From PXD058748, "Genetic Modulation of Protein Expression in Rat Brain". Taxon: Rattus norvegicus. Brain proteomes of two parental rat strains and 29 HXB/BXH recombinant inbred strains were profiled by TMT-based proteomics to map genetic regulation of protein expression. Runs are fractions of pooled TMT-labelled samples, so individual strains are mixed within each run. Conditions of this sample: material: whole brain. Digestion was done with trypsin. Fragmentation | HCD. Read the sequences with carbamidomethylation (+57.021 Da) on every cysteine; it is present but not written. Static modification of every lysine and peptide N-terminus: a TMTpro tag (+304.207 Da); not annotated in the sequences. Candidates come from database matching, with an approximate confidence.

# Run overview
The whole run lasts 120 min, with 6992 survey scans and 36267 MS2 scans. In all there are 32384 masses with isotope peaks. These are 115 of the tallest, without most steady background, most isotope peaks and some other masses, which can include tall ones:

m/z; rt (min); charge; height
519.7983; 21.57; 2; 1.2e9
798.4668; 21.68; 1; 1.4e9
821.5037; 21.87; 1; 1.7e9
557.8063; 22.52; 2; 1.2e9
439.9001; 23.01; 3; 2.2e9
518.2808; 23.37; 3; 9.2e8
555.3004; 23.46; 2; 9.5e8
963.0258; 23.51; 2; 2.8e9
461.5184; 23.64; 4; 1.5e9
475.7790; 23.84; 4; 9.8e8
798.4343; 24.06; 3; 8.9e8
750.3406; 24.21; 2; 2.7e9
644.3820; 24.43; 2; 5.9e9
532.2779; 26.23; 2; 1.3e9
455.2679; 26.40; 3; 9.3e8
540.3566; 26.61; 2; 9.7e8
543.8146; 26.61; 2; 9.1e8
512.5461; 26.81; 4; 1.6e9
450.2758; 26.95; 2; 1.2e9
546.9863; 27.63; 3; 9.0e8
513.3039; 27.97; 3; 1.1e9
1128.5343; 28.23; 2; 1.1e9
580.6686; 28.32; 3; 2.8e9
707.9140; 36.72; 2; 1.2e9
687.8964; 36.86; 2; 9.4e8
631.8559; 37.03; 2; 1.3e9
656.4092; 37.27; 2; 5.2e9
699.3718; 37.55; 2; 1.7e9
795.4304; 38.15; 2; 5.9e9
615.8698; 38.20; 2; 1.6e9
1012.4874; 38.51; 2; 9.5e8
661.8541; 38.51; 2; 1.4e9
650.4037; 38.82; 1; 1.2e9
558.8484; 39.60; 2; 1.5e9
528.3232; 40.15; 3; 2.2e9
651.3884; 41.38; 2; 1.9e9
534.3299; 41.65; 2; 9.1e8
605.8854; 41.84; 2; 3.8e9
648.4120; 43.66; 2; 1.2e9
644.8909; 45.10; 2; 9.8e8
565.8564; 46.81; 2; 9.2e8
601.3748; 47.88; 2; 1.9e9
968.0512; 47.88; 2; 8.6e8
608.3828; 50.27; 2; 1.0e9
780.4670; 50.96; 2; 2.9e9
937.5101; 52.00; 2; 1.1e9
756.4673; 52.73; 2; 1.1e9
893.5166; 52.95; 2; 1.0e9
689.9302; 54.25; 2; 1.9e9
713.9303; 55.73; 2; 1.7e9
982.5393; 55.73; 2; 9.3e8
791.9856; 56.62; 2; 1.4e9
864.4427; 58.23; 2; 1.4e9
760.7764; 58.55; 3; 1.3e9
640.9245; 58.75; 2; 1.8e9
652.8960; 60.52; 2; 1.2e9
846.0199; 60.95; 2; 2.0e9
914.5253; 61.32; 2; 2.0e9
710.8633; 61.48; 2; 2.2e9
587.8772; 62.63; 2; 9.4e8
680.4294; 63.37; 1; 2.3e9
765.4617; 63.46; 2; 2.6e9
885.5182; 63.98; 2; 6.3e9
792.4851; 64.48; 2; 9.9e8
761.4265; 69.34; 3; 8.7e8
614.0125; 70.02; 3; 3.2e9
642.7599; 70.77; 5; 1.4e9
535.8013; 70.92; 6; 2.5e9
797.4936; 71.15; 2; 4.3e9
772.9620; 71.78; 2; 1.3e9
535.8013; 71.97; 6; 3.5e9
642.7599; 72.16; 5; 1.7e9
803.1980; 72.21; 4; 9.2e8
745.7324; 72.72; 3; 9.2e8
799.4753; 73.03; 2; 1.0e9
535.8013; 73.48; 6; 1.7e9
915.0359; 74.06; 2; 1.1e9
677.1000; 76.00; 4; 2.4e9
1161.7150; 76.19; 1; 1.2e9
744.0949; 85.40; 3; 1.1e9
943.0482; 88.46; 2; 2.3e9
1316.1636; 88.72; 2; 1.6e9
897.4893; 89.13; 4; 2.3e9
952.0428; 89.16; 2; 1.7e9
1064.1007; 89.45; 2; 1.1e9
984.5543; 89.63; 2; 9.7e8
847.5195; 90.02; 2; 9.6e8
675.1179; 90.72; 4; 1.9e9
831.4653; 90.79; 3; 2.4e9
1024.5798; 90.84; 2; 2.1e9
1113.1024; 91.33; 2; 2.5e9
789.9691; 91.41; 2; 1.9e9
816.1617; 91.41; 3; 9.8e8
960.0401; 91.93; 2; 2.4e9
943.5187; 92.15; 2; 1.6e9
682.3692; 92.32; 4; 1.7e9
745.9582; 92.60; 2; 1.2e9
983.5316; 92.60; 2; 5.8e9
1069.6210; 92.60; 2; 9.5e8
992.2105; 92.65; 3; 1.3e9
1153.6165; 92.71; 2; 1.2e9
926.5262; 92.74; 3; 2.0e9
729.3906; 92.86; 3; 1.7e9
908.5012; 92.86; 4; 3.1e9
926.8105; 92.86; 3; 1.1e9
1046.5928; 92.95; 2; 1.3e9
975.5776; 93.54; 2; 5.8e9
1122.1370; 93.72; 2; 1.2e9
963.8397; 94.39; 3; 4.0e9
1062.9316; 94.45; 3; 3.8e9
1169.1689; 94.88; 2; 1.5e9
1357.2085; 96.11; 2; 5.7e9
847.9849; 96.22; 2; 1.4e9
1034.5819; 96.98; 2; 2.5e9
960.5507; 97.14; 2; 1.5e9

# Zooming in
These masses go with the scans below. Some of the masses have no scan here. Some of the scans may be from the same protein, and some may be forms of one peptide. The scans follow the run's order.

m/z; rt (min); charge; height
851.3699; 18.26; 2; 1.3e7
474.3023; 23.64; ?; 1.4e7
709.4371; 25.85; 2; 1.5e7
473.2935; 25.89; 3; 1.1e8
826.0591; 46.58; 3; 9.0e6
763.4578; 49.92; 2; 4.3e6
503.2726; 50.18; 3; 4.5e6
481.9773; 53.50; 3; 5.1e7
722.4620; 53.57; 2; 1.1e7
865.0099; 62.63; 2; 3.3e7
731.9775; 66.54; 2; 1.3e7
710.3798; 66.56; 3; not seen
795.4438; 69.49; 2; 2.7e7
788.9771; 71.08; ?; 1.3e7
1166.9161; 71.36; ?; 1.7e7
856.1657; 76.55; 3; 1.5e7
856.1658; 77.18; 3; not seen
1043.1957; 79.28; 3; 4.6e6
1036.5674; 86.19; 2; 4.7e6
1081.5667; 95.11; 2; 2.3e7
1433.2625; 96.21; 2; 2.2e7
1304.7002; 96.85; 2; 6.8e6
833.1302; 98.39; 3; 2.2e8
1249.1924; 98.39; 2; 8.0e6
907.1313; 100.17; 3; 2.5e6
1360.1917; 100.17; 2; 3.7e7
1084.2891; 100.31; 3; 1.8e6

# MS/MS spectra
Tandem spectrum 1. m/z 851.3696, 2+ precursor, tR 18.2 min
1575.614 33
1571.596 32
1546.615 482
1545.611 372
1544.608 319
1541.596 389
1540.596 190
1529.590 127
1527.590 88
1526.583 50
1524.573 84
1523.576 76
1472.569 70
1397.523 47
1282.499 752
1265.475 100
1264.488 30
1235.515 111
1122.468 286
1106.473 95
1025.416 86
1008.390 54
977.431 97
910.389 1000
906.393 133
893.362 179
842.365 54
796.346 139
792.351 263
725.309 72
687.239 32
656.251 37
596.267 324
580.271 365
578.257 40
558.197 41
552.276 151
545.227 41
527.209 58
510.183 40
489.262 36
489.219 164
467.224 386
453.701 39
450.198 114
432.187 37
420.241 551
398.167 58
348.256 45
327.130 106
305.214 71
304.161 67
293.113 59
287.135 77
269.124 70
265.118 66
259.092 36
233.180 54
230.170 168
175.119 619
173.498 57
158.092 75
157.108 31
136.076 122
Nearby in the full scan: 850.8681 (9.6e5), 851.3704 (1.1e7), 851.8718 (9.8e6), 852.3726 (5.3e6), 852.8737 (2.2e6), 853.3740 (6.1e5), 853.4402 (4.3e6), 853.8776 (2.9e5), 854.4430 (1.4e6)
Peak labels:
m/z 175.12: y1
m/z 304.16: y2
m/z 467.22: y3
m/z 596.27: y4
m/z 725.31: y5
m/z 796.35: y6
m/z 910.39: y7
m/z 1025.42: y8
m/z 1122.47: y9
m/z 1282.50: y10
m/z 420.24: b1
m/z 580.27: b2
m/z 792.35: b4
m/z 906.39: b5
m/z 977.43: b6
m/z 1106.47: b7
m/z 1235.52: b8
m/z 157.11: y1-H2O
m/z 158.09: y1-NH3
m/z 287.14: y2-NH3
m/z 450.20: y3-NH3
m/z 578.26: y4-H2O
m/z 893.36: y7-NH3
m/z 1008.39: y8-NH3
m/z 1264.49: y10-H2O
m/z 1265.48: y10-NH3
m/z 552.28: a2
m/z 842.37: p-H2O²⁺
m/z 259.09: int EE
m/z 265.12: int EY-CO
m/z 293.11: int EY
m/z 327.13: int PDN
m/z 398.17: int PDNA
m/z 527.21: int PDNAE
m/z 656.25: int PDNAEE
m/z 136.08: imm. Y
m/z 305.21: intact tag
Putative peptide: DCPDNAEEYER
Estimated confidence: 99%
Source protein: a variant or close relative of Cytoplasmic FMR1-interacting protein (Cyfip2, A0A0G2JT63)

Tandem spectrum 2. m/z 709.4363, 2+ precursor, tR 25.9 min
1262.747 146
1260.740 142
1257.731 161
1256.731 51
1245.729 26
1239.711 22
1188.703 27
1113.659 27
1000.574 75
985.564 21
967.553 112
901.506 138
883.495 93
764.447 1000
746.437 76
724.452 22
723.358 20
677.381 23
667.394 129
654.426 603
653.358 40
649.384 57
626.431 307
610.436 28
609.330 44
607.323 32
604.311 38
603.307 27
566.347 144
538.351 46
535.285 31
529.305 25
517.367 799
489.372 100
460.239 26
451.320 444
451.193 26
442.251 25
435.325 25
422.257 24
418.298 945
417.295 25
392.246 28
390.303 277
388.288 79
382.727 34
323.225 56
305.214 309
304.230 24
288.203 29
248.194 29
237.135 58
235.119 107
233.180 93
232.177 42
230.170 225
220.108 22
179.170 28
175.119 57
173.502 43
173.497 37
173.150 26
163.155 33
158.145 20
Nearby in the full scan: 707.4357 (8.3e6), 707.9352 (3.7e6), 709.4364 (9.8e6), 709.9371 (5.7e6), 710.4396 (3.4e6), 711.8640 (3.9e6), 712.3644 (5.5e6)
Peak labels:
m/z 451.32: y1
m/z 566.35: y2
m/z 667.39: y3
m/z 764.45: y4
m/z 382.73: y4²⁺
m/z 901.51: y5
m/z 1000.57: y6
m/z 418.30: b1
m/z 517.37: b2
m/z 654.43: b3
m/z 967.55: b6
m/z 649.38: y3-H2O
m/z 746.44: y4-H2O
m/z 883.50: y5-H2O
m/z 442.25: y5-H2O²⁺
m/z 390.30: a1
m/z 489.37: a2
m/z 626.43: a3
m/z 235.12: int HP
m/z 237.14: int VH
m/z 451.19: int HPTD
m/z 305.21: intact tag
Putative peptide: LVHPTDK
Estimated confidence: 99%
Source protein: Cytoplasmic FMR1-interacting protein (Cyfip2, A0A0G2JT63)

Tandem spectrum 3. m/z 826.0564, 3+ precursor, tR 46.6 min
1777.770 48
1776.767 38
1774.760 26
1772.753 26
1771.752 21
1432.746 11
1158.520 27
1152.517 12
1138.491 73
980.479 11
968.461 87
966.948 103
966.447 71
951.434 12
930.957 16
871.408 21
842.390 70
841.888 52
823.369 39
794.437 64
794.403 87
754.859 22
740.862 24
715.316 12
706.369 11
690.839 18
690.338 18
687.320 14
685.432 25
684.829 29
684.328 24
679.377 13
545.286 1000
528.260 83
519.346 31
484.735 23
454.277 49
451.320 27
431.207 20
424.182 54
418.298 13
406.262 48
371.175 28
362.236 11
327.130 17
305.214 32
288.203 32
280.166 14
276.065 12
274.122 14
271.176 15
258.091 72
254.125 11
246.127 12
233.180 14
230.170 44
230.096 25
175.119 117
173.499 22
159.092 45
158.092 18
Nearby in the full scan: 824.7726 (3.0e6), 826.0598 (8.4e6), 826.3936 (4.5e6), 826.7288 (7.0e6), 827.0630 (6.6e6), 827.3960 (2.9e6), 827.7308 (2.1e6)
Peak labels:
m/z 175.12: y1
m/z 288.20: y2
m/z 545.29: y4
m/z 871.41: y7
m/z 968.46: y8
m/z 484.74: y8²⁺
m/z 684.33: y12²⁺
m/z 841.89: y14²⁺
m/z 406.26: b1
m/z 519.35: b2
m/z 679.38: b3
m/z 794.40: b4
m/z 980.48: b5
m/z 690.34: b9²⁺
m/z 754.86: b10²⁺
m/z 966.45: b14²⁺
m/z 158.09: y1-NH3
m/z 271.18: y2-NH3
m/z 431.21: y3-NH3
m/z 528.26: y4-NH3
m/z 951.43: y8-NH3
m/z 230.10: int PC-CO
m/z 246.13: int IC-CO
m/z 258.09: int PC
m/z 274.12: int IC
m/z 276.07: int CD
m/z 327.13: int PND
m/z 371.18: int PCL
m/z 424.18: int PPND
m/z 159.09: imm. W
m/z 305.21: intact tag
m/z 684.83: y12²⁺ M+1
m/z 690.84: b9²⁺ M+1
m/z 842.39: y14²⁺ M+1
m/z 966.95: b14²⁺ M+1
Putative peptide: TICDWEGGREPPNDPCLR
Estimated confidence: 99%
Source protein: Cytoplasmic FMR1-interacting protein (Cyfip2, A0A0G2JT63)

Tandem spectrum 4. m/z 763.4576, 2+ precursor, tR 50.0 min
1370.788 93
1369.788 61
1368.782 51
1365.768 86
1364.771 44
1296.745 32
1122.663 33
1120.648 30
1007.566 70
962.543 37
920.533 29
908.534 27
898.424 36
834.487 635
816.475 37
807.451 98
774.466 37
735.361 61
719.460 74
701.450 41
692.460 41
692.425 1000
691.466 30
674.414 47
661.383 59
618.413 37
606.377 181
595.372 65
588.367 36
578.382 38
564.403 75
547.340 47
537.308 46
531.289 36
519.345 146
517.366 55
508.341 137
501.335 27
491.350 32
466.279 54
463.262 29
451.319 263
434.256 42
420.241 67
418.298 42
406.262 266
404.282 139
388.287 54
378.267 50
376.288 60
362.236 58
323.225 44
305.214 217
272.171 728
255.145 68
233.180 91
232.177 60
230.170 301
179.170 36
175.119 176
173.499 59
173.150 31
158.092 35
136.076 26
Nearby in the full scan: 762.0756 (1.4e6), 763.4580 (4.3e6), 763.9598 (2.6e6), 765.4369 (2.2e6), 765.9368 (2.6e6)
Peak labels:
m/z 451.32: y1
m/z 508.34: y2
m/z 595.37: y3
m/z 692.43: y4
m/z 807.45: y5
m/z 920.53: y6
m/z 1007.57: y7
m/z 1120.65: y8
m/z 406.26: b1
m/z 519.35: b2
m/z 606.38: b3
m/z 719.46: b4
m/z 834.49: b5
m/z 674.41: y4-H2O
m/z 501.34: b2-H2O
m/z 588.37: b3-H2O
m/z 701.45: b4-H2O
m/z 816.48: b5-H2O
m/z 378.27: a1
m/z 491.35: a2
m/z 578.38: a3
m/z 691.47: a4
m/z 305.21: intact tag
Putative peptide: TLSLDPSGK
Estimated confidence: 99%
Source protein: Glycerate kinase (Glyctk, Q0VGK3)

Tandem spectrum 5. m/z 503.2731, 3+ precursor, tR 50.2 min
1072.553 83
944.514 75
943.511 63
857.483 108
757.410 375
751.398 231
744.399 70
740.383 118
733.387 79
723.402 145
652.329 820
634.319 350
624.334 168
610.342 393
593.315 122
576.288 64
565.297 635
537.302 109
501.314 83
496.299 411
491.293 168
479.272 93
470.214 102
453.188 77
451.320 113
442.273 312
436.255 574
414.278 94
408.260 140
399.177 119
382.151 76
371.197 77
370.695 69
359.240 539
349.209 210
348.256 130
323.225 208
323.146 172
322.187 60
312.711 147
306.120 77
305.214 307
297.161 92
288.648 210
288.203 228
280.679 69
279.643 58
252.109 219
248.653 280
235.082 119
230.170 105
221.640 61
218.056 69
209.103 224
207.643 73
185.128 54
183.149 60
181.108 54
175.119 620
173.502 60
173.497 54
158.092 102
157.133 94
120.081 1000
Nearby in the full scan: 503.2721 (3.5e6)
Peak labels:
m/z 175.12: y1
m/z 288.20: y2
m/z 359.24: y3
m/z 496.30: y4
m/z 248.65: y4²⁺
m/z 610.34: y5
m/z 757.41: y6
m/z 943.51: y8
m/z 1072.55: y9
m/z 436.26: b1
m/z 565.30: b2
m/z 652.33: b3
m/z 751.40: b4
m/z 158.09: y1-NH3
m/z 479.27: y4-NH3
m/z 593.32: y5-NH3
m/z 297.16: y5-NH3²⁺
m/z 740.38: y6-NH3
m/z 370.70: y6-NH3²⁺
m/z 634.32: b3-H2O
m/z 733.39: b4-H2O
m/z 408.26: a1
m/z 537.30: a2
m/z 624.33: a3
m/z 723.40: a4
m/z 157.13: int AI-CO
m/z 181.11: int HA-CO
m/z 185.13: int AI
m/z 209.10: int HA
m/z 252.11: int NH
m/z 322.19: int HAI
m/z 323.15: int NHA
m/z 399.18: int FNH
m/z 470.21: int FNHA
m/z 120.08: imm. F
m/z 305.21: intact tag
m/z 944.51: y8 M+1
Putative peptide: MESVFNHAIR
Estimated confidence: 99%
Source protein: a variant or close relative of Cytoplasmic FMR1-interacting protein (Cyfip2, A0A0G2JT63)

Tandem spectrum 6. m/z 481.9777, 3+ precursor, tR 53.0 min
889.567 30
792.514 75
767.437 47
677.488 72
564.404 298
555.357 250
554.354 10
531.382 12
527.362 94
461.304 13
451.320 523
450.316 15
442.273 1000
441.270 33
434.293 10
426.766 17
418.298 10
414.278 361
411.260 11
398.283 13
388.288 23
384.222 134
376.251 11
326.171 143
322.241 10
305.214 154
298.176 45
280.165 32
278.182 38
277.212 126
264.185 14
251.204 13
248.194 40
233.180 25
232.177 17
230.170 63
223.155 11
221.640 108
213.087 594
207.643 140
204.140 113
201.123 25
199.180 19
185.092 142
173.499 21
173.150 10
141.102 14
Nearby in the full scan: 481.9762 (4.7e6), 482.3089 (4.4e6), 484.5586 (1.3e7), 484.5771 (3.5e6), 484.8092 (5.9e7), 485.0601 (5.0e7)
Peak labels:
m/z 451.32: y1
m/z 564.40: y2
m/z 677.49: y3
m/z 792.51: y4
m/z 889.57: y5
m/z 418.30: b1
m/z 555.36: b2
m/z 278.18: b2²⁺
m/z 767.44: b4
m/z 384.22: b4²⁺
m/z 434.29: y1-NH3
m/z 527.36: a2
m/z 326.17: int PDI
m/z 305.21: intact tag
Putative peptide: LHPDIIK
Estimated confidence: 99%
Source protein: Olfactory receptor (Or51aa2, D4AD64)

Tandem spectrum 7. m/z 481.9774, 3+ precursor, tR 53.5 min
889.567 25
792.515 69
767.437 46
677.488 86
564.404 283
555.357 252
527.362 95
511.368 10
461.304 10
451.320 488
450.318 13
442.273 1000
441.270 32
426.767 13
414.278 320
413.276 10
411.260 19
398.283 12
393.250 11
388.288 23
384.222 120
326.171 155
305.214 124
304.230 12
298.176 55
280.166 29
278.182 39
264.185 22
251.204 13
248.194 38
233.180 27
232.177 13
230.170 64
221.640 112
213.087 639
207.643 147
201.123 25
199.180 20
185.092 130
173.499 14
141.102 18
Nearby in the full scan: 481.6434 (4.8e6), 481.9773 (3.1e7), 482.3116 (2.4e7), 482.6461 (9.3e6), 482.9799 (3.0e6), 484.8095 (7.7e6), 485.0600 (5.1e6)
The same precursor as scan 6 and at about the same time. Recurring here: that scan's b2²⁺, b4, b4²⁺, y1, y2, y3, y4 and y5.
Peak labels:
m/z 451.32: y1
m/z 564.40: y2
m/z 677.49: y3
m/z 792.52: y4
m/z 889.57: y5
m/z 555.36: b2
m/z 278.18: b2²⁺
m/z 767.44: b4
m/z 384.22: b4²⁺
m/z 527.36: a2
m/z 326.17: int PDI
m/z 305.21: intact tag
Putative peptide: LHPDIIK
Estimated confidence: 70%
Could also be: HLPDIIK (30%)
Source protein: Olfactory receptor (Or51aa2, D4AD64), if the peptide is right

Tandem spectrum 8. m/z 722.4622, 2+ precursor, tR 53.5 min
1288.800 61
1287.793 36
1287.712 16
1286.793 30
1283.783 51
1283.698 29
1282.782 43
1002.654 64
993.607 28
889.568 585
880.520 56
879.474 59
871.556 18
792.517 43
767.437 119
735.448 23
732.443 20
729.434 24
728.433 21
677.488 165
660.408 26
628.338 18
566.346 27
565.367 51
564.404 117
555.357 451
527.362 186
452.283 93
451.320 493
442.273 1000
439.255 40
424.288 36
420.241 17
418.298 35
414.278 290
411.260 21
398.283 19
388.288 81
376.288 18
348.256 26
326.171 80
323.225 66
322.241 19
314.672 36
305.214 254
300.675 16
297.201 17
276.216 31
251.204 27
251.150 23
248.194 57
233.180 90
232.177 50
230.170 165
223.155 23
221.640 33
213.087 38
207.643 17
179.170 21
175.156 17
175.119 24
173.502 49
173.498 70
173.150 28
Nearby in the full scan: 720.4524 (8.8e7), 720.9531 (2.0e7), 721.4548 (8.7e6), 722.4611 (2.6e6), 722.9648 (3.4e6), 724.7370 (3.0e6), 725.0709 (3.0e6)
Same neutral mass as scan 6, in a different charge state. The peaks in common include that scan's b1, b2, b4, y1, y2, y3, y4 and y5.
Peak labels:
m/z 451.32: y1
m/z 564.40: y2
m/z 677.49: y3
m/z 792.52: y4
m/z 889.57: y5
m/z 418.30: b1
m/z 555.36: b2
m/z 767.44: b4
m/z 880.52: b5
m/z 993.61: b6
m/z 871.56: y5-H2O
m/z 527.36: a2
m/z 326.17: int PDI
m/z 439.26: int PDII
m/z 305.21: intact tag
Putative peptide: LHPDIIK
Estimated confidence: 98%
Source protein: Olfactory receptor (Or51aa2, D4AD64)

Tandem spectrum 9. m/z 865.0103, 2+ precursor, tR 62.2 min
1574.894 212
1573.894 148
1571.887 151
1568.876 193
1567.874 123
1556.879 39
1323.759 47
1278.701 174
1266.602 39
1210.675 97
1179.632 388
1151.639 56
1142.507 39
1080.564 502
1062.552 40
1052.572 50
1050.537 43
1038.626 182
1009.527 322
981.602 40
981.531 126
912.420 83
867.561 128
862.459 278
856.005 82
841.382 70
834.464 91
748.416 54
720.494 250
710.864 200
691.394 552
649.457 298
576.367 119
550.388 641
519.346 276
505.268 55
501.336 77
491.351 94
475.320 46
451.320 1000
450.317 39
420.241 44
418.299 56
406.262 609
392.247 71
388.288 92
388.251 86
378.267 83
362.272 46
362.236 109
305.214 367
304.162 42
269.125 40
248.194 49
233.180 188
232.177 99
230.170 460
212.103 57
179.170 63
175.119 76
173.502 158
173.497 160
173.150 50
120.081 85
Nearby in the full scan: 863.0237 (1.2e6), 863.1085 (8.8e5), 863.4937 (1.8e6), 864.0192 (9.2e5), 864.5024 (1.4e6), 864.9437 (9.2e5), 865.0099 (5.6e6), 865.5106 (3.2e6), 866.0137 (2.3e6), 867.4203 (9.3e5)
Peak labels:
m/z 451.32: y1
m/z 550.39: y2
m/z 649.46: y3
m/z 720.49: y4
m/z 867.56: y5
m/z 981.60: y6
m/z 1038.63: y7
m/z 1210.68: y9
m/z 1323.76: y10
m/z 406.26: b1
m/z 519.35: b2
m/z 576.37: b3
m/z 691.39: b4
m/z 748.42: b5
m/z 862.46: b6
m/z 1009.53: b7
m/z 1080.56: b8
m/z 1179.63: b9
m/z 1278.70: b10
m/z 501.34: b2-H2O
m/z 1062.55: b8-H2O
m/z 378.27: a1
m/z 491.35: a2
m/z 834.46: a6
m/z 981.53: a7
m/z 1052.57: a8
m/z 1151.64: a9
m/z 856.01: p-H2O²⁺
m/z 120.08: imm. F
m/z 305.21: intact tag
Putative peptide: TIGDGNFAVVK
Estimated confidence: 99%
Source protein: Serine/threonine-protein kinase DCLK1 (Dclk1, A0A8I5ZWQ8)

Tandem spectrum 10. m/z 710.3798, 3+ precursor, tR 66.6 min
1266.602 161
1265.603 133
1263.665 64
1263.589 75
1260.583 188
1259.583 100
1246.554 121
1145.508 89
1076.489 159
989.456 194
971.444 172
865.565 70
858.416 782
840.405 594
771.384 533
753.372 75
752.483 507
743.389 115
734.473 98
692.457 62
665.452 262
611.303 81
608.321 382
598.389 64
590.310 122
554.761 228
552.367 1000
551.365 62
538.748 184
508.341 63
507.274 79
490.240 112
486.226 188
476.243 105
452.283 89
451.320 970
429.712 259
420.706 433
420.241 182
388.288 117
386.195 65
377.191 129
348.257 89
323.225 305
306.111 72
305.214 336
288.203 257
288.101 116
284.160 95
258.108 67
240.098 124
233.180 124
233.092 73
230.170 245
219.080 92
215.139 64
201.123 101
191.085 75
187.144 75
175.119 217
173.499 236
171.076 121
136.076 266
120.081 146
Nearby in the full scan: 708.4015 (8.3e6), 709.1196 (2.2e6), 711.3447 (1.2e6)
Peak labels:
m/z 451.32: y1
m/z 552.37: y2
m/z 665.45: y3
m/z 752.48: y4
m/z 865.57: y5
m/z 420.24: b1
m/z 507.27: b2
m/z 608.32: b3
m/z 771.38: b4
m/z 858.42: b5
m/z 989.46: b6
m/z 1076.49: b7
m/z 734.47: y4-H2O
m/z 590.31: b3-H2O
m/z 753.37: b4-H2O
m/z 840.41: b5-H2O
m/z 971.44: b6-H2O
m/z 1145.51: b8-H2O
m/z 1246.55: b9-H2O
m/z 743.39: a4
m/z 187.14: int TL-CO
m/z 191.09: int SM-CO
m/z 201.12: int LS
m/z 215.14: int TL
m/z 219.08: int SM
m/z 288.10: int SMS-H2O
m/z 306.11: int SMS
m/z 136.08: imm. Y
m/z 305.21: intact tag
Putative peptide: DSTYSMSSTLSLTK
Estimated confidence: 99%
Source protein: Ig kappa chain C region, B allele (P01835)

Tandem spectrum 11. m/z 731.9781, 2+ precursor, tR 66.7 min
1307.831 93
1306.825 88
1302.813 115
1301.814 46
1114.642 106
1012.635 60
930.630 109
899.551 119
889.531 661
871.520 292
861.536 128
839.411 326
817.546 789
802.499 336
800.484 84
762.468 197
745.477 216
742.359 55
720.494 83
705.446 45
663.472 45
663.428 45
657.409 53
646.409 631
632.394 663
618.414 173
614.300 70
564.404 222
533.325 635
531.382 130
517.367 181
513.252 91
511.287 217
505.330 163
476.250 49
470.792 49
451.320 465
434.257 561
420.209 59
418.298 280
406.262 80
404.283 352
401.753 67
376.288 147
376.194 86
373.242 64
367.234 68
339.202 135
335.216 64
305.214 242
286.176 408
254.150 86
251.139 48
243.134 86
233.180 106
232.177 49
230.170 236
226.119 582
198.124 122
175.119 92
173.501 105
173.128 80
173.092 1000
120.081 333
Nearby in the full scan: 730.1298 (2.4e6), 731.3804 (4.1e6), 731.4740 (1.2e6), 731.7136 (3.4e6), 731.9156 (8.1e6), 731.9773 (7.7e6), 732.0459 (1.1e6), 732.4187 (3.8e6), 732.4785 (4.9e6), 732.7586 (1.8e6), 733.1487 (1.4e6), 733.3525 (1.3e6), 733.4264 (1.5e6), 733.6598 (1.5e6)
Peak labels:
m/z 451.32: y1
m/z 564.40: y2
m/z 663.47: y3
m/z 720.49: y4
m/z 817.55: y5
m/z 930.63: y6
m/z 434.26: b1
m/z 533.33: b2
m/z 646.41: b3
m/z 800.48: b5
m/z 899.55: b6
m/z 1012.64: b7
m/z 406.26: a1
m/z 505.33: a2
m/z 618.41: a3
m/z 254.15: int PGV
m/z 367.23: int VLPG
m/z 305.21: intact tag
Putative peptide: EVLPGVIK
Estimated confidence: 99%
Source protein: Polypeptide N-acetylgalactosaminyltransferase (Galnt16, F1LQN1)

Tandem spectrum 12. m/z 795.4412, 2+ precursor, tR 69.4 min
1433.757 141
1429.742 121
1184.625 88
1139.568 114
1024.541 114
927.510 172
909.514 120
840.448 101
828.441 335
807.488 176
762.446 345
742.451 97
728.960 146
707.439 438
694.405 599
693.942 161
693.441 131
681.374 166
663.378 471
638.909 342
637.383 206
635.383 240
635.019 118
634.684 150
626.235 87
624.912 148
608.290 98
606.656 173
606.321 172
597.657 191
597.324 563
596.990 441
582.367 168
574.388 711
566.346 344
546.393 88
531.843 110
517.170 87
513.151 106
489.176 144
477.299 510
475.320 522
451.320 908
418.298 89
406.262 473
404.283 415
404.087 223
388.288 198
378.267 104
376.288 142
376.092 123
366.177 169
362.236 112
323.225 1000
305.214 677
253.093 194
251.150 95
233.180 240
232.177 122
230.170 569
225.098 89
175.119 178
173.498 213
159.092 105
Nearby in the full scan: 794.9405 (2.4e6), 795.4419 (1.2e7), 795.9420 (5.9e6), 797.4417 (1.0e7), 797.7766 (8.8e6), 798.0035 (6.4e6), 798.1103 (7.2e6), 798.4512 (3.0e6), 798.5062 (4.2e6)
Peak labels:
m/z 451.32: y1
m/z 566.35: y2
m/z 681.37: y3
m/z 828.44: y4
m/z 927.51: y5
m/z 1184.63: y7
m/z 406.26: b1
m/z 477.30: b2
m/z 663.38: b3
m/z 762.45: b4
m/z 909.51: b5
m/z 1024.54: b6
m/z 1139.57: b7
m/z 378.27: a1
m/z 635.38: a3
m/z 159.09: imm. W
m/z 305.21: intact tag
Putative peptide: TAWVFDDK
Estimated confidence: 99%
Source protein: Eukaryotic translation initiation factor 2 subunit 1 (Eif2s1, P68101)

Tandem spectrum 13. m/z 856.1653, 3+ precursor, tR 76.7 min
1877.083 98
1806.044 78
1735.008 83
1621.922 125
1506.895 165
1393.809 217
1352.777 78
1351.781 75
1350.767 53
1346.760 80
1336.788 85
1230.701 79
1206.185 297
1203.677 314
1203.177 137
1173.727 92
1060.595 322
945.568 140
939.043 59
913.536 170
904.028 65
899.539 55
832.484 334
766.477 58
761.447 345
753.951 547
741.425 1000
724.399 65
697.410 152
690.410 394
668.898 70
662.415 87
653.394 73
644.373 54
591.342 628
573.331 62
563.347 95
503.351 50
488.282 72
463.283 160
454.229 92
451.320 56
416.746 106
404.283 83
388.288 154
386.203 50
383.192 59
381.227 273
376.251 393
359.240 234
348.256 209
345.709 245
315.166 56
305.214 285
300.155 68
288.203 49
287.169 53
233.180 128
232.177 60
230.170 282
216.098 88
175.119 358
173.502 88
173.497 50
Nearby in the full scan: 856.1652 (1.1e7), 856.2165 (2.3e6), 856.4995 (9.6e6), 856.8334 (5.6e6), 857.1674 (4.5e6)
Peak labels:
m/z 175.12: y1
m/z 288.20: y2
m/z 591.34: y4
m/z 832.48: y6
m/z 416.75: y6²⁺
m/z 945.57: y7
m/z 1060.60: y8
m/z 1393.81: b7
m/z 697.41: b7²⁺
m/z 1506.90: b8
m/z 753.95: b8²⁺
m/z 1621.92: b9
m/z 1735.01: b10
m/z 573.33: y4-H2O
m/z 305.21: intact tag
Putative peptide: MISKPNNLDIQLM(+15.99)RLR
Estimated confidence: 99%
Source protein: NADH dehydrogenase [ubiquinone] iron-sulfur protein 3, mitochondrial (Ndufs3, D3ZG43)

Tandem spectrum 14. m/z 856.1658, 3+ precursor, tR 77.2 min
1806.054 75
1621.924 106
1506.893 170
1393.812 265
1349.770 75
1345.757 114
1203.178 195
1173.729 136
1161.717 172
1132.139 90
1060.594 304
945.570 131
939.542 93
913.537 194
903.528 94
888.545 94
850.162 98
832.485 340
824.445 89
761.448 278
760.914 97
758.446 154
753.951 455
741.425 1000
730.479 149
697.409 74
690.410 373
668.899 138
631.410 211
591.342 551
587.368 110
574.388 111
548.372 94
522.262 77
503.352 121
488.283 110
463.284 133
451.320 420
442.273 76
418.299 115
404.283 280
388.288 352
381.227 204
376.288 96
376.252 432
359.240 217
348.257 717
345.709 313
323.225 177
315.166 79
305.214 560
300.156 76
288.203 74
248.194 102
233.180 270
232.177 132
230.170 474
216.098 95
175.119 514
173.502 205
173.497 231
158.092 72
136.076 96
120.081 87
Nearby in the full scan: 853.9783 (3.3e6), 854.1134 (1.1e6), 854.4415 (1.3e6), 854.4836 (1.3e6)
Same precursor as scan 13. Shared peaks include that scan's b8²⁺, b9, y1, y2, y4, y6, y7 and y8.
Peak labels:
m/z 175.12: y1
m/z 288.20: y2
m/z 591.34: y4
m/z 832.49: y6
m/z 945.57: y7
m/z 1060.59: y8
m/z 1393.81: b7
m/z 697.41: b7²⁺
m/z 1506.89: b8
m/z 753.95: b8²⁺
m/z 1621.92: b9
m/z 158.09: y1-NH3
m/z 850.16: p-H2O³⁺
m/z 730.48: int ISKP
m/z 758.45: int KPNN
m/z 305.21: intact tag
Putative peptide: MISKPNNLDIQLM(+15.99)RLR
Estimated confidence: 90%
Source protein: NADH dehydrogenase [ubiquinone] iron-sulfur protein 3, mitochondrial (Ndufs3, D3ZG43)

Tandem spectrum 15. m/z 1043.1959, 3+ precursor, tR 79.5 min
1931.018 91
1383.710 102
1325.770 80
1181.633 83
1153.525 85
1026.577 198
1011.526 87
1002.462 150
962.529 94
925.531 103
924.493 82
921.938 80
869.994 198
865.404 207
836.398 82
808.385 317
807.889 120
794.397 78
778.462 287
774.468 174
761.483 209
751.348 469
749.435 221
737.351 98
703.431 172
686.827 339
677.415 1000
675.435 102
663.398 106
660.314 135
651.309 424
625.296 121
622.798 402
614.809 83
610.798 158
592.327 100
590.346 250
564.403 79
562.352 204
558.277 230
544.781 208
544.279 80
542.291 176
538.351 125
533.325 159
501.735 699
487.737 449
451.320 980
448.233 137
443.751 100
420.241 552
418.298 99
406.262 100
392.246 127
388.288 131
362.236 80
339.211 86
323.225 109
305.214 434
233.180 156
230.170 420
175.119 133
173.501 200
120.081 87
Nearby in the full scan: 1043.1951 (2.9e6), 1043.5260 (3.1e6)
Peak labels:
m/z 451.32: y1
m/z 677.42: y3
m/z 339.21: y3²⁺
m/z 778.46: y4
m/z 925.53: y5
m/z 1026.58: y6
m/z 420.24: b1
m/z 533.33: b2
m/z 808.39: b4
m/z 865.40: b5
m/z 1002.46: b6
m/z 501.74: b6²⁺
m/z 558.28: b7²⁺
m/z 622.80: b8²⁺
m/z 651.31: b9²⁺
m/z 686.83: b10²⁺
m/z 751.35: b11²⁺
m/z 807.89: b12²⁺
m/z 836.40: b13²⁺
m/z 562.35: y2-H2O
m/z 392.25: a1
m/z 120.08: imm. F
m/z 305.21: intact tag
Putative peptide: DLCDGHLEGAEIGSTEITFTPEK
Estimated confidence: 99%
Source protein: RNA 3'-terminal phosphate cyclase (Rtca, A0A8I6AF49)

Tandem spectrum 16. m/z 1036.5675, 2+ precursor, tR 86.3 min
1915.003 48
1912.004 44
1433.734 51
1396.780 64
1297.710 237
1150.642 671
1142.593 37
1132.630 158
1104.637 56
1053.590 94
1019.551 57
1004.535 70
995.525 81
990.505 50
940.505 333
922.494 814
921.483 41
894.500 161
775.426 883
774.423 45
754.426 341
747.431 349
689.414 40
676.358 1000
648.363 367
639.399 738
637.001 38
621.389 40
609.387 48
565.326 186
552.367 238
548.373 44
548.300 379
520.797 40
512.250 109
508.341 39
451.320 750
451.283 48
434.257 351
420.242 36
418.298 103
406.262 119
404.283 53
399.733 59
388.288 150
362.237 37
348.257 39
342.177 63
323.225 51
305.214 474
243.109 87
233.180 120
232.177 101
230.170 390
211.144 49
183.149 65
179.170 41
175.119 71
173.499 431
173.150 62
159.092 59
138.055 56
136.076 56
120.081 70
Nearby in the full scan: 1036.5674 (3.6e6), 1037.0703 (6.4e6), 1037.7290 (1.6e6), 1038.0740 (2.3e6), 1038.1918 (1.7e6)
Peak labels:
m/z 451.32: y1
m/z 552.37: y2
m/z 639.40: y3
m/z 754.43: y4
m/z 940.51: y5
m/z 1053.59: y6
m/z 1150.64: y7
m/z 1297.71: y8
m/z 1396.78: y9
m/z 434.26: b1
m/z 548.30: b2
m/z 676.36: b3
m/z 775.43: b4
m/z 922.49: b5
m/z 1019.55: b6
m/z 1132.63: b7
m/z 1433.73: b9
m/z 621.39: y3-H2O
m/z 406.26: a1
m/z 648.36: a3
m/z 747.43: a4
m/z 894.50: a5
m/z 1104.64: a7
m/z 183.15: int PL-CO
m/z 211.14: int PL
m/z 243.11: int NQ
m/z 342.18: int NQV
m/z 512.25: int PLWD
m/z 120.08: imm. F
m/z 159.09: imm. W
m/z 305.21: intact tag
Putative peptide: ENQVFPLWDSTK
Estimated confidence: 99%
Source protein: DmX-like protein 1 (Dmxl1, A0A8I5ZU67)

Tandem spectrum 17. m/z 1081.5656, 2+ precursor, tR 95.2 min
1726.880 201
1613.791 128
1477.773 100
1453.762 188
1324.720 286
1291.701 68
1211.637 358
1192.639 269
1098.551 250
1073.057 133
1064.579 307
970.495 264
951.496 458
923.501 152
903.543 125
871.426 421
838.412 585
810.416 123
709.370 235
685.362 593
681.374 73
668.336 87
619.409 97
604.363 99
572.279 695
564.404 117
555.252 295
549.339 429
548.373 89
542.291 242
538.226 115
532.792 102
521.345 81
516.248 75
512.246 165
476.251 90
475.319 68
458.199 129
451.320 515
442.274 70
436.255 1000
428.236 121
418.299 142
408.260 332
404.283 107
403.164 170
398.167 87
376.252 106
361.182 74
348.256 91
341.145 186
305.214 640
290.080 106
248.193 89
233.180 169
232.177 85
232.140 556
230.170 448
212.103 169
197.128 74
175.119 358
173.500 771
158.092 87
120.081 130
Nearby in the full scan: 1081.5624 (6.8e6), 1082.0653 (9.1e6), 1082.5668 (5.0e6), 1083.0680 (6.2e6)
Peak labels:
m/z 175.12: y1
m/z 232.14: y2
m/z 361.18: y3
m/z 572.28: y5
m/z 685.36: y6
m/z 871.43: y8
m/z 970.50: y9
m/z 1098.55: y10
m/z 1211.64: y11
m/z 1324.72: y12
m/z 1453.76: y13
m/z 1613.79: y14
m/z 1726.88: y15
m/z 436.26: b1
m/z 549.34: b2
m/z 709.37: b3
m/z 838.41: b4
m/z 951.50: b5
m/z 1064.58: b6
m/z 1192.64: b7
m/z 1291.70: b8
m/z 1477.77: b10
m/z 158.09: y1-NH3
m/z 458.20: y4-NH3
m/z 555.25: y5-NH3
m/z 668.34: y6-NH3
m/z 408.26: a1
m/z 521.35: a2
m/z 681.37: a3
m/z 810.42: a4
m/z 923.50: a5
m/z 1073.06: p-NH3²⁺
m/z 212.10: int PN
m/z 290.08: int CE
m/z 341.15: int PNE
m/z 398.17: int PNEG
m/z 403.16: int LCE
m/z 516.25: int LCEI
m/z 305.21: intact tag
Putative peptide: MLCEILQVGELPNEGR
Estimated confidence: 99%
Source protein: Engulfment and cell motility 2 (Elmo2, A0A8I6G6K9)

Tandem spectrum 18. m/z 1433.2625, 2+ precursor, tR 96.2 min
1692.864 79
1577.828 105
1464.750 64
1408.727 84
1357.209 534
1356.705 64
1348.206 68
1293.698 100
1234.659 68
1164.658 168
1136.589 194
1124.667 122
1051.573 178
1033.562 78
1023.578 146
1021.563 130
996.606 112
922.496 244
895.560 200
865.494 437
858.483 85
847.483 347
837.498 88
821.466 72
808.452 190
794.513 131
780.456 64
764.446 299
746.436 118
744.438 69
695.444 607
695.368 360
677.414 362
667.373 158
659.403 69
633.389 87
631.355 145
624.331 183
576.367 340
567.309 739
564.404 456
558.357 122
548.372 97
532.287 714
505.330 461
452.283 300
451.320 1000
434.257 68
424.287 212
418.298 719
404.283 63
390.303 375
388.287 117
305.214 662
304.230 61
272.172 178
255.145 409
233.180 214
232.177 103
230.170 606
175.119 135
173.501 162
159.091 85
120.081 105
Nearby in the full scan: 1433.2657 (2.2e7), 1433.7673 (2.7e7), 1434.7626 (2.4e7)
Peak labels:
m/z 451.32: y1
m/z 564.40: y2
m/z 695.44: y3
m/z 794.51: y4
m/z 895.56: y5
m/z 996.61: y6
m/z 1124.67: y8
m/z 418.30: b1
m/z 505.33: b2
m/z 576.37: b3
m/z 677.41: b4
m/z 764.45: b5
m/z 865.49: b6
m/z 1051.57: b7
m/z 1164.66: b8
m/z 1293.70: b9
m/z 1408.73: b10
m/z 558.36: b3-H2O
m/z 659.40: b4-H2O
m/z 746.44: b5-H2O
m/z 847.48: b6-H2O
m/z 1033.56: b7-H2O
m/z 390.30: a1
m/z 548.37: a3
m/z 837.50: a6
m/z 1023.58: a7
m/z 120.08: imm. F
m/z 159.09: imm. W
m/z 305.21: intact tag
Putative peptide: LSATSTWLEDEGFGATTVMLK
Estimated confidence: 99%
Source protein: Hypoxia up-regulated protein 1 (Hyou1, Q63617)

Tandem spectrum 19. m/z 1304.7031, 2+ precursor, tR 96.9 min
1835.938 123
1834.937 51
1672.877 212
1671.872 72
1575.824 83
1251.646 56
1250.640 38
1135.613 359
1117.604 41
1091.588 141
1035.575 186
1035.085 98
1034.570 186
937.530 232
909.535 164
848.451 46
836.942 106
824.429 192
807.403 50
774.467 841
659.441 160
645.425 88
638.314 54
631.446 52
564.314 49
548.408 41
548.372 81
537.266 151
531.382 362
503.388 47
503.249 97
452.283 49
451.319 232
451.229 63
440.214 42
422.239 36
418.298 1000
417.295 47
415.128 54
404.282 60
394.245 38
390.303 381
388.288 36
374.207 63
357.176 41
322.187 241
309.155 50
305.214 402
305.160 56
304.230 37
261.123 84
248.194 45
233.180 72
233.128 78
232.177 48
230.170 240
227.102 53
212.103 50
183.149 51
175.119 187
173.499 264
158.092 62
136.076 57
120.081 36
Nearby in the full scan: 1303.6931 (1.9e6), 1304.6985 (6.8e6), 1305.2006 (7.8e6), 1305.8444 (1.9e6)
Peak labels:
m/z 175.12: y1
m/z 322.19: y2
m/z 451.23: y3
m/z 564.31: y4
m/z 824.43: y6
m/z 1135.61: y9
m/z 1250.64: y10
m/z 1834.94: y15
m/z 418.30: b1
m/z 531.38: b2
m/z 659.44: b3
m/z 774.47: b4
m/z 937.53: b5
m/z 158.09: y1-NH3
m/z 305.16: y2-NH3
m/z 807.40: y6-NH3
m/z 1117.60: y9-H2O
m/z 390.30: a1
m/z 503.39: a2
m/z 631.45: a3
m/z 909.54: a5
m/z 212.10: int PN
m/z 233.13: int YP-CO
m/z 261.12: int YP
m/z 309.16: int PPN
m/z 357.18: int LQD
m/z 374.21: int LPY
m/z 422.24: int PPNL
m/z 440.21: int PNLD
m/z 503.25: int PYLE
m/z 537.27: int PPNLD
m/z 638.31: int PPNLDT
m/z 120.08: imm. F
m/z 136.08: imm. Y
m/z 305.21: intact tag
m/z 1251.65: y10 M+1
Putative peptide: LLQDYPPNLDTPLPYLEFR
Estimated confidence: 99%
Source protein: SH3 and multiple ankyrin repeat domains protein 3 (Shank3, Q9JLU4)

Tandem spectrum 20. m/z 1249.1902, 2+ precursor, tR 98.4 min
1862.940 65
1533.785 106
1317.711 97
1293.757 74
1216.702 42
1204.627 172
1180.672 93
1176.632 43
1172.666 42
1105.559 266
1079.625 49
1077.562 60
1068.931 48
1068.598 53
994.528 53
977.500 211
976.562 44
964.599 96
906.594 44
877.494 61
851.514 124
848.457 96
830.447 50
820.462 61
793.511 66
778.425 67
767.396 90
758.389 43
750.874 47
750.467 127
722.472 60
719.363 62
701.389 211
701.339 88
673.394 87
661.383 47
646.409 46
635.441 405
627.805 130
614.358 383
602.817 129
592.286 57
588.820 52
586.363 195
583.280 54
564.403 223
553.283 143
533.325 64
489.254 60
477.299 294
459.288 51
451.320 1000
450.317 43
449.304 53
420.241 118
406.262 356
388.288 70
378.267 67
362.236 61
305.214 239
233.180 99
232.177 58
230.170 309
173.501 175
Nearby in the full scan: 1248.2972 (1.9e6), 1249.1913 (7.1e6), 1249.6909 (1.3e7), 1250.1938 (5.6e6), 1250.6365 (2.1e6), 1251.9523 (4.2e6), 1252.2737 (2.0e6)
Peak labels:
m/z 451.32: y1
m/z 564.40: y2
m/z 635.44: y3
m/z 750.47: y4
m/z 851.51: y5
m/z 964.60: y6
m/z 1079.63: y7
m/z 1180.67: y8
m/z 1293.76: y9
m/z 406.26: b1
m/z 477.30: b2
m/z 614.36: b3
m/z 701.39: b4
m/z 848.46: b5
m/z 977.50: b6
m/z 1105.56: b7
m/z 1204.63: b8
m/z 602.82: b8²⁺
m/z 1317.71: b9
m/z 1533.79: b11
m/z 767.40: b11²⁺
m/z 1862.94: b14
m/z 459.29: b2-H2O
m/z 830.45: b5-H2O
m/z 758.39: b11-H2O²⁺
m/z 378.27: a1
m/z 449.30: a2
m/z 586.36: a3
m/z 673.39: a4
m/z 820.46: a5
m/z 1077.56: a7
m/z 1176.63: a8
m/z 305.21: intact tag
Putative peptide: TAHSFEQVLTDITDAIK
Estimated confidence: 99%
Source protein: Serine/threonine-protein kinase DCLK1 (Dclk1, A0A8I5ZWQ8)

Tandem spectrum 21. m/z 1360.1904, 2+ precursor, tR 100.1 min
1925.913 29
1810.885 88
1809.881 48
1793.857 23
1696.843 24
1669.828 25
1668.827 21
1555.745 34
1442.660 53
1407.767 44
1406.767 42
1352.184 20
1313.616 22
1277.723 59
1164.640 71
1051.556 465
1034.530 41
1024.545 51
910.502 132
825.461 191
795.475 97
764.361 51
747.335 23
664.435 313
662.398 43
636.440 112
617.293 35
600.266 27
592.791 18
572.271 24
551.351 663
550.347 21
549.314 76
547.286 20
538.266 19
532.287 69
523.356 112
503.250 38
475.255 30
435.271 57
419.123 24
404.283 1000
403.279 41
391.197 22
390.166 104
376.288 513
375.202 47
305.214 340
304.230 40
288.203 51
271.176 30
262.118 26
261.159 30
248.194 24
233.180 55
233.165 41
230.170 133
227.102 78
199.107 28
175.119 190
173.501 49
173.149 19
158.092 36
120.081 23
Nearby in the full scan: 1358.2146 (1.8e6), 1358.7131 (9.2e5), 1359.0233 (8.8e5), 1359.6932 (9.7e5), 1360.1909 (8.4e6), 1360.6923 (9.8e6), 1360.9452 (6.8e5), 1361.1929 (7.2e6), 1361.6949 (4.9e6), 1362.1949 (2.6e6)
Peak labels:
m/z 175.12: y1
m/z 288.20: y2
m/z 435.27: y3
m/z 549.31: y4
m/z 662.40: y5
m/z 825.46: y6
m/z 1051.56: y8
m/z 1164.64: y9
m/z 1277.72: y10
m/z 1406.77: y11
m/z 1809.88: y14
m/z 404.28: b1
m/z 551.35: b2
m/z 664.44: b3
m/z 795.48: b4
m/z 910.50: b5
m/z 1024.55: b6
m/z 1313.62: b8
m/z 1442.66: b9
m/z 1555.75: b10
m/z 1668.83: b11
m/z 158.09: y1-NH3
m/z 271.18: y2-NH3
m/z 532.29: y4-NH3
m/z 1034.53: y8-NH3
m/z 376.29: a1
m/z 523.36: a2
m/z 636.44: a3
m/z 199.11: int PE-CO
m/z 227.10: int PE
m/z 233.17: int FI-CO
m/z 261.16: int FI
m/z 262.12: int NF
m/z 375.20: int LNF
m/z 390.17: int PEY
m/z 391.20: int YLN
m/z 419.12: int CEE
m/z 503.25: int IPEY
m/z 538.27: int YLNF
m/z 617.29: int PEYLN
m/z 764.36: int PEYLNF
m/z 120.08: imm. F
m/z 305.21: intact tag
m/z 1407.77: y11 M+1
m/z 1669.83: b11 M+1
m/z 1810.89: y14 M+1
Putative peptide: VFIMDNCEELIPEYLNFIR
Estimated confidence: 99%
Source protein: Heat shock protein HSP 90-alpha (Hsp90aa1, P82995)

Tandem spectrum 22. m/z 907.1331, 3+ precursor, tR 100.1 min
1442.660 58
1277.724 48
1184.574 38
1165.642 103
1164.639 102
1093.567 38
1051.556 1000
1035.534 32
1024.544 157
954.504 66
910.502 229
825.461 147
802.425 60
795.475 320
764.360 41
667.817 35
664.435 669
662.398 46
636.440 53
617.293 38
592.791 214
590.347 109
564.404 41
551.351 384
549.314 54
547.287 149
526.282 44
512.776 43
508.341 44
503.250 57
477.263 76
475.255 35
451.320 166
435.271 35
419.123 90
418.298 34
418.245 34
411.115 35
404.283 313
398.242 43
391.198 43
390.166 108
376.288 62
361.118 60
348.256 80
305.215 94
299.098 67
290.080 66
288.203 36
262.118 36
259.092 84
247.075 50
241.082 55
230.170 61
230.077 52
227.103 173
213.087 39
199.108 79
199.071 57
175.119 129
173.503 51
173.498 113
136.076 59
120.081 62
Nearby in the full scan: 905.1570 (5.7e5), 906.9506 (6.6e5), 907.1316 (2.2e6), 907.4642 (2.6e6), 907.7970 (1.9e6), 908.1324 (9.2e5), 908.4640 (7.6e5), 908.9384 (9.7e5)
The same neutral mass as scan 21, at another charge and at about the same time. Recurring here: that scan's y2, y3, y4, y5, y6, y8, y9 and y10.
Peak labels:
m/z 175.12: y1
m/z 288.20: y2
m/z 435.27: y3
m/z 549.31: y4
m/z 662.40: y5
m/z 825.46: y6
m/z 954.50: y7
m/z 1051.56: y8
m/z 526.28: y8²⁺
m/z 1164.64: y9
m/z 1277.72: y10
m/z 404.28: b1
m/z 551.35: b2
m/z 664.44: b3
m/z 795.48: b4
m/z 910.50: b5
m/z 1024.54: b6
m/z 1184.57: b7
m/z 1442.66: b9
m/z 418.25: y3-NH3
m/z 376.29: a1
m/z 636.44: a3
m/z 199.11: int PE-CO
m/z 227.10: int PE
m/z 230.08: int DN
m/z 241.08: int EE-H2O
m/z 247.08: int MD
m/z 259.09: int EE
m/z 262.12: int NF
m/z 290.08: int CE
m/z 361.12: int MDN
m/z 390.17: int PEY
m/z 391.20: int YLN
m/z 419.12: int CEE
m/z 503.25: int IPEY
m/z 617.29: int PEYLN
m/z 764.36: int PEYLNF
m/z 120.08: imm. F
m/z 136.08: imm. Y
m/z 305.22: intact tag
m/z 1165.64: y9 M+1
Putative peptide: VFIMDNCEELIPEYLNFIR
Estimated confidence: 99%
Source protein: Heat shock protein HSP 90-alpha (Hsp90aa1, P82995)

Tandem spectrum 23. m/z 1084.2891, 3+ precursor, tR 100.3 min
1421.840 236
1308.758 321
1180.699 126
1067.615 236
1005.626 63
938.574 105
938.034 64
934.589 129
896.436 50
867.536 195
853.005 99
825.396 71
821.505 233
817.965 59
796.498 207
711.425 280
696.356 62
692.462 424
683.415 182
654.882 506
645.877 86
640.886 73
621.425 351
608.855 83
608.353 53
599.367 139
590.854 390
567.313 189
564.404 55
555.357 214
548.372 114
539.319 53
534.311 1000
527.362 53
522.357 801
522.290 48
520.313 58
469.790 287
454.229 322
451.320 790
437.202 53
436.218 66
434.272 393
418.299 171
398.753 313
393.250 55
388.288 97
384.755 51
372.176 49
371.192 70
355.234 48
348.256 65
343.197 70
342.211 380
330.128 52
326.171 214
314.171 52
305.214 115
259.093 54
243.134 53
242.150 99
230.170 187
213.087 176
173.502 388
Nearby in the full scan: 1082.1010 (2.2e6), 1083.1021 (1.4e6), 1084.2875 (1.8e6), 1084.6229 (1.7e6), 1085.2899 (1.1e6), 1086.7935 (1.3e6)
Peak labels:
m/z 451.32: y1
m/z 522.36: y2
m/z 621.43: y3
m/z 692.46: y4
m/z 821.51: y5
m/z 934.59: y6
m/z 1005.63: y7
m/z 418.30: b1
m/z 555.36: b2
m/z 683.42: b3
m/z 342.21: b3²⁺
m/z 796.50: b4
m/z 398.75: b4²⁺
m/z 867.54: b5
m/z 434.27: b5²⁺
m/z 938.57: b6
m/z 469.79: b6²⁺
m/z 1067.62: b7
m/z 534.31: b7²⁺
m/z 1180.70: b8
m/z 590.85: b8²⁺
m/z 1308.76: b9
m/z 654.88: b9²⁺
m/z 1421.84: b10
m/z 711.43: b10²⁺
m/z 938.03: b14²⁺
m/z 645.88: b9-H2O²⁺
m/z 527.36: a2
m/z 213.09: int PD
m/z 242.15: int QL
m/z 243.13: int EL
m/z 259.09: int EE
m/z 314.17: int AEL
m/z 326.17: int LPD
m/z 330.13: int EEA
m/z 355.23: int LQL
m/z 371.19: int ELQ
m/z 372.18: int LEE
m/z 454.23: int QLPD
m/z 567.31: int PDLQL
m/z 696.36: int PDLQLE
m/z 305.21: intact tag
Putative peptide: LHQLAAELQLPDLQLEEALEAVAK
Estimated confidence: 99%
Source protein: Glycerate kinase (Glyctk, Q0VGK3)

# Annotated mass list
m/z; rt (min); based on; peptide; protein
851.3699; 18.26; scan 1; DCPDNAEEYER; a variant or close relative of Cyfip2
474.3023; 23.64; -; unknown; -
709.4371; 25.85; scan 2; LVHPTDK; Cyfip2
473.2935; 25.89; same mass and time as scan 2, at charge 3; LVHPTDK; Cyfip2
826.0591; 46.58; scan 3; TICDWEGGREPPNDPCLR; Cyfip2
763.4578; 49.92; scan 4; TLSLDPSGK; Glyctk
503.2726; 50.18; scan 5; MESVFNHAIR; a variant or close relative of Cyfip2
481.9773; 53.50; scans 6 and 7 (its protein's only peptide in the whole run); LHPDIIK; Or51aa2 (rests on one peptide)
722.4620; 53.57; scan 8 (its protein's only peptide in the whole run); LHPDIIK; Or51aa2 (rests on one peptide)
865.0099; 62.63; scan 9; TIGDGNFAVVK; Dclk1
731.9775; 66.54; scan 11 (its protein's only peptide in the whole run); EVLPGVIK; Galnt16 (rests on one peptide)
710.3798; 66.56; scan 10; DSTYSMSSTLSLTK; Ig kappa chain C region, B allele (P01835)
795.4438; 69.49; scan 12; TAWVFDDK; Eif2s1
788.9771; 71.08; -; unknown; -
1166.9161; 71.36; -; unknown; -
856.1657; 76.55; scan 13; MISKPNNLDIQLM(+15.99)RLR; Ndufs3
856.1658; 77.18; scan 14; MISKPNNLDIQLM(+15.99)RLR; Ndufs3
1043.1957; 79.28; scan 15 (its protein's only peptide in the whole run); DLCDGHLEGAEIGSTEITFTPEK; Rtca (rests on one peptide)
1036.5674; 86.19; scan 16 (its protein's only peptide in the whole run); ENQVFPLWDSTK; Dmxl1 (rests on one peptide)
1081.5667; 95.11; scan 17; MLCEILQVGELPNEGR; Elmo2
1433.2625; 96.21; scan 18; LSATSTWLEDEGFGATTVMLK; Hyou1
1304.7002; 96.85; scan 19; LLQDYPPNLDTPLPYLEFR; Shank3
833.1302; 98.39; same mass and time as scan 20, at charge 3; TAHSFEQVLTDITDAIK; Dclk1
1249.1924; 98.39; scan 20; TAHSFEQVLTDITDAIK; Dclk1
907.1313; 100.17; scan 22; VFIMDNCEELIPEYLNFIR; Hsp90aa1
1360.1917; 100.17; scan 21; VFIMDNCEELIPEYLNFIR; Hsp90aa1
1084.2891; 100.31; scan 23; LHQLAAELQLPDLQLEEALEAVAK; Glyctk

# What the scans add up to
- Scans 1, 2, 3 and 5: 4 peptides of Cytoplasmic FMR1-interacting protein (Cyfip2, A0A0G2JT63) or of its close relatives.
- Scans 4 and 23: 2 peptides of Glycerate kinase (Glyctk, Q0VGK3). These scans cover residues 58-66 and 374-397 of its 523 residues.
- Scans 9 and 20: 2 peptides of Serine/threonine-protein kinase DCLK1 (Dclk1, A0A8I5ZWQ8). These scans cover residues 209-225 and 411-421 of its 756 residues.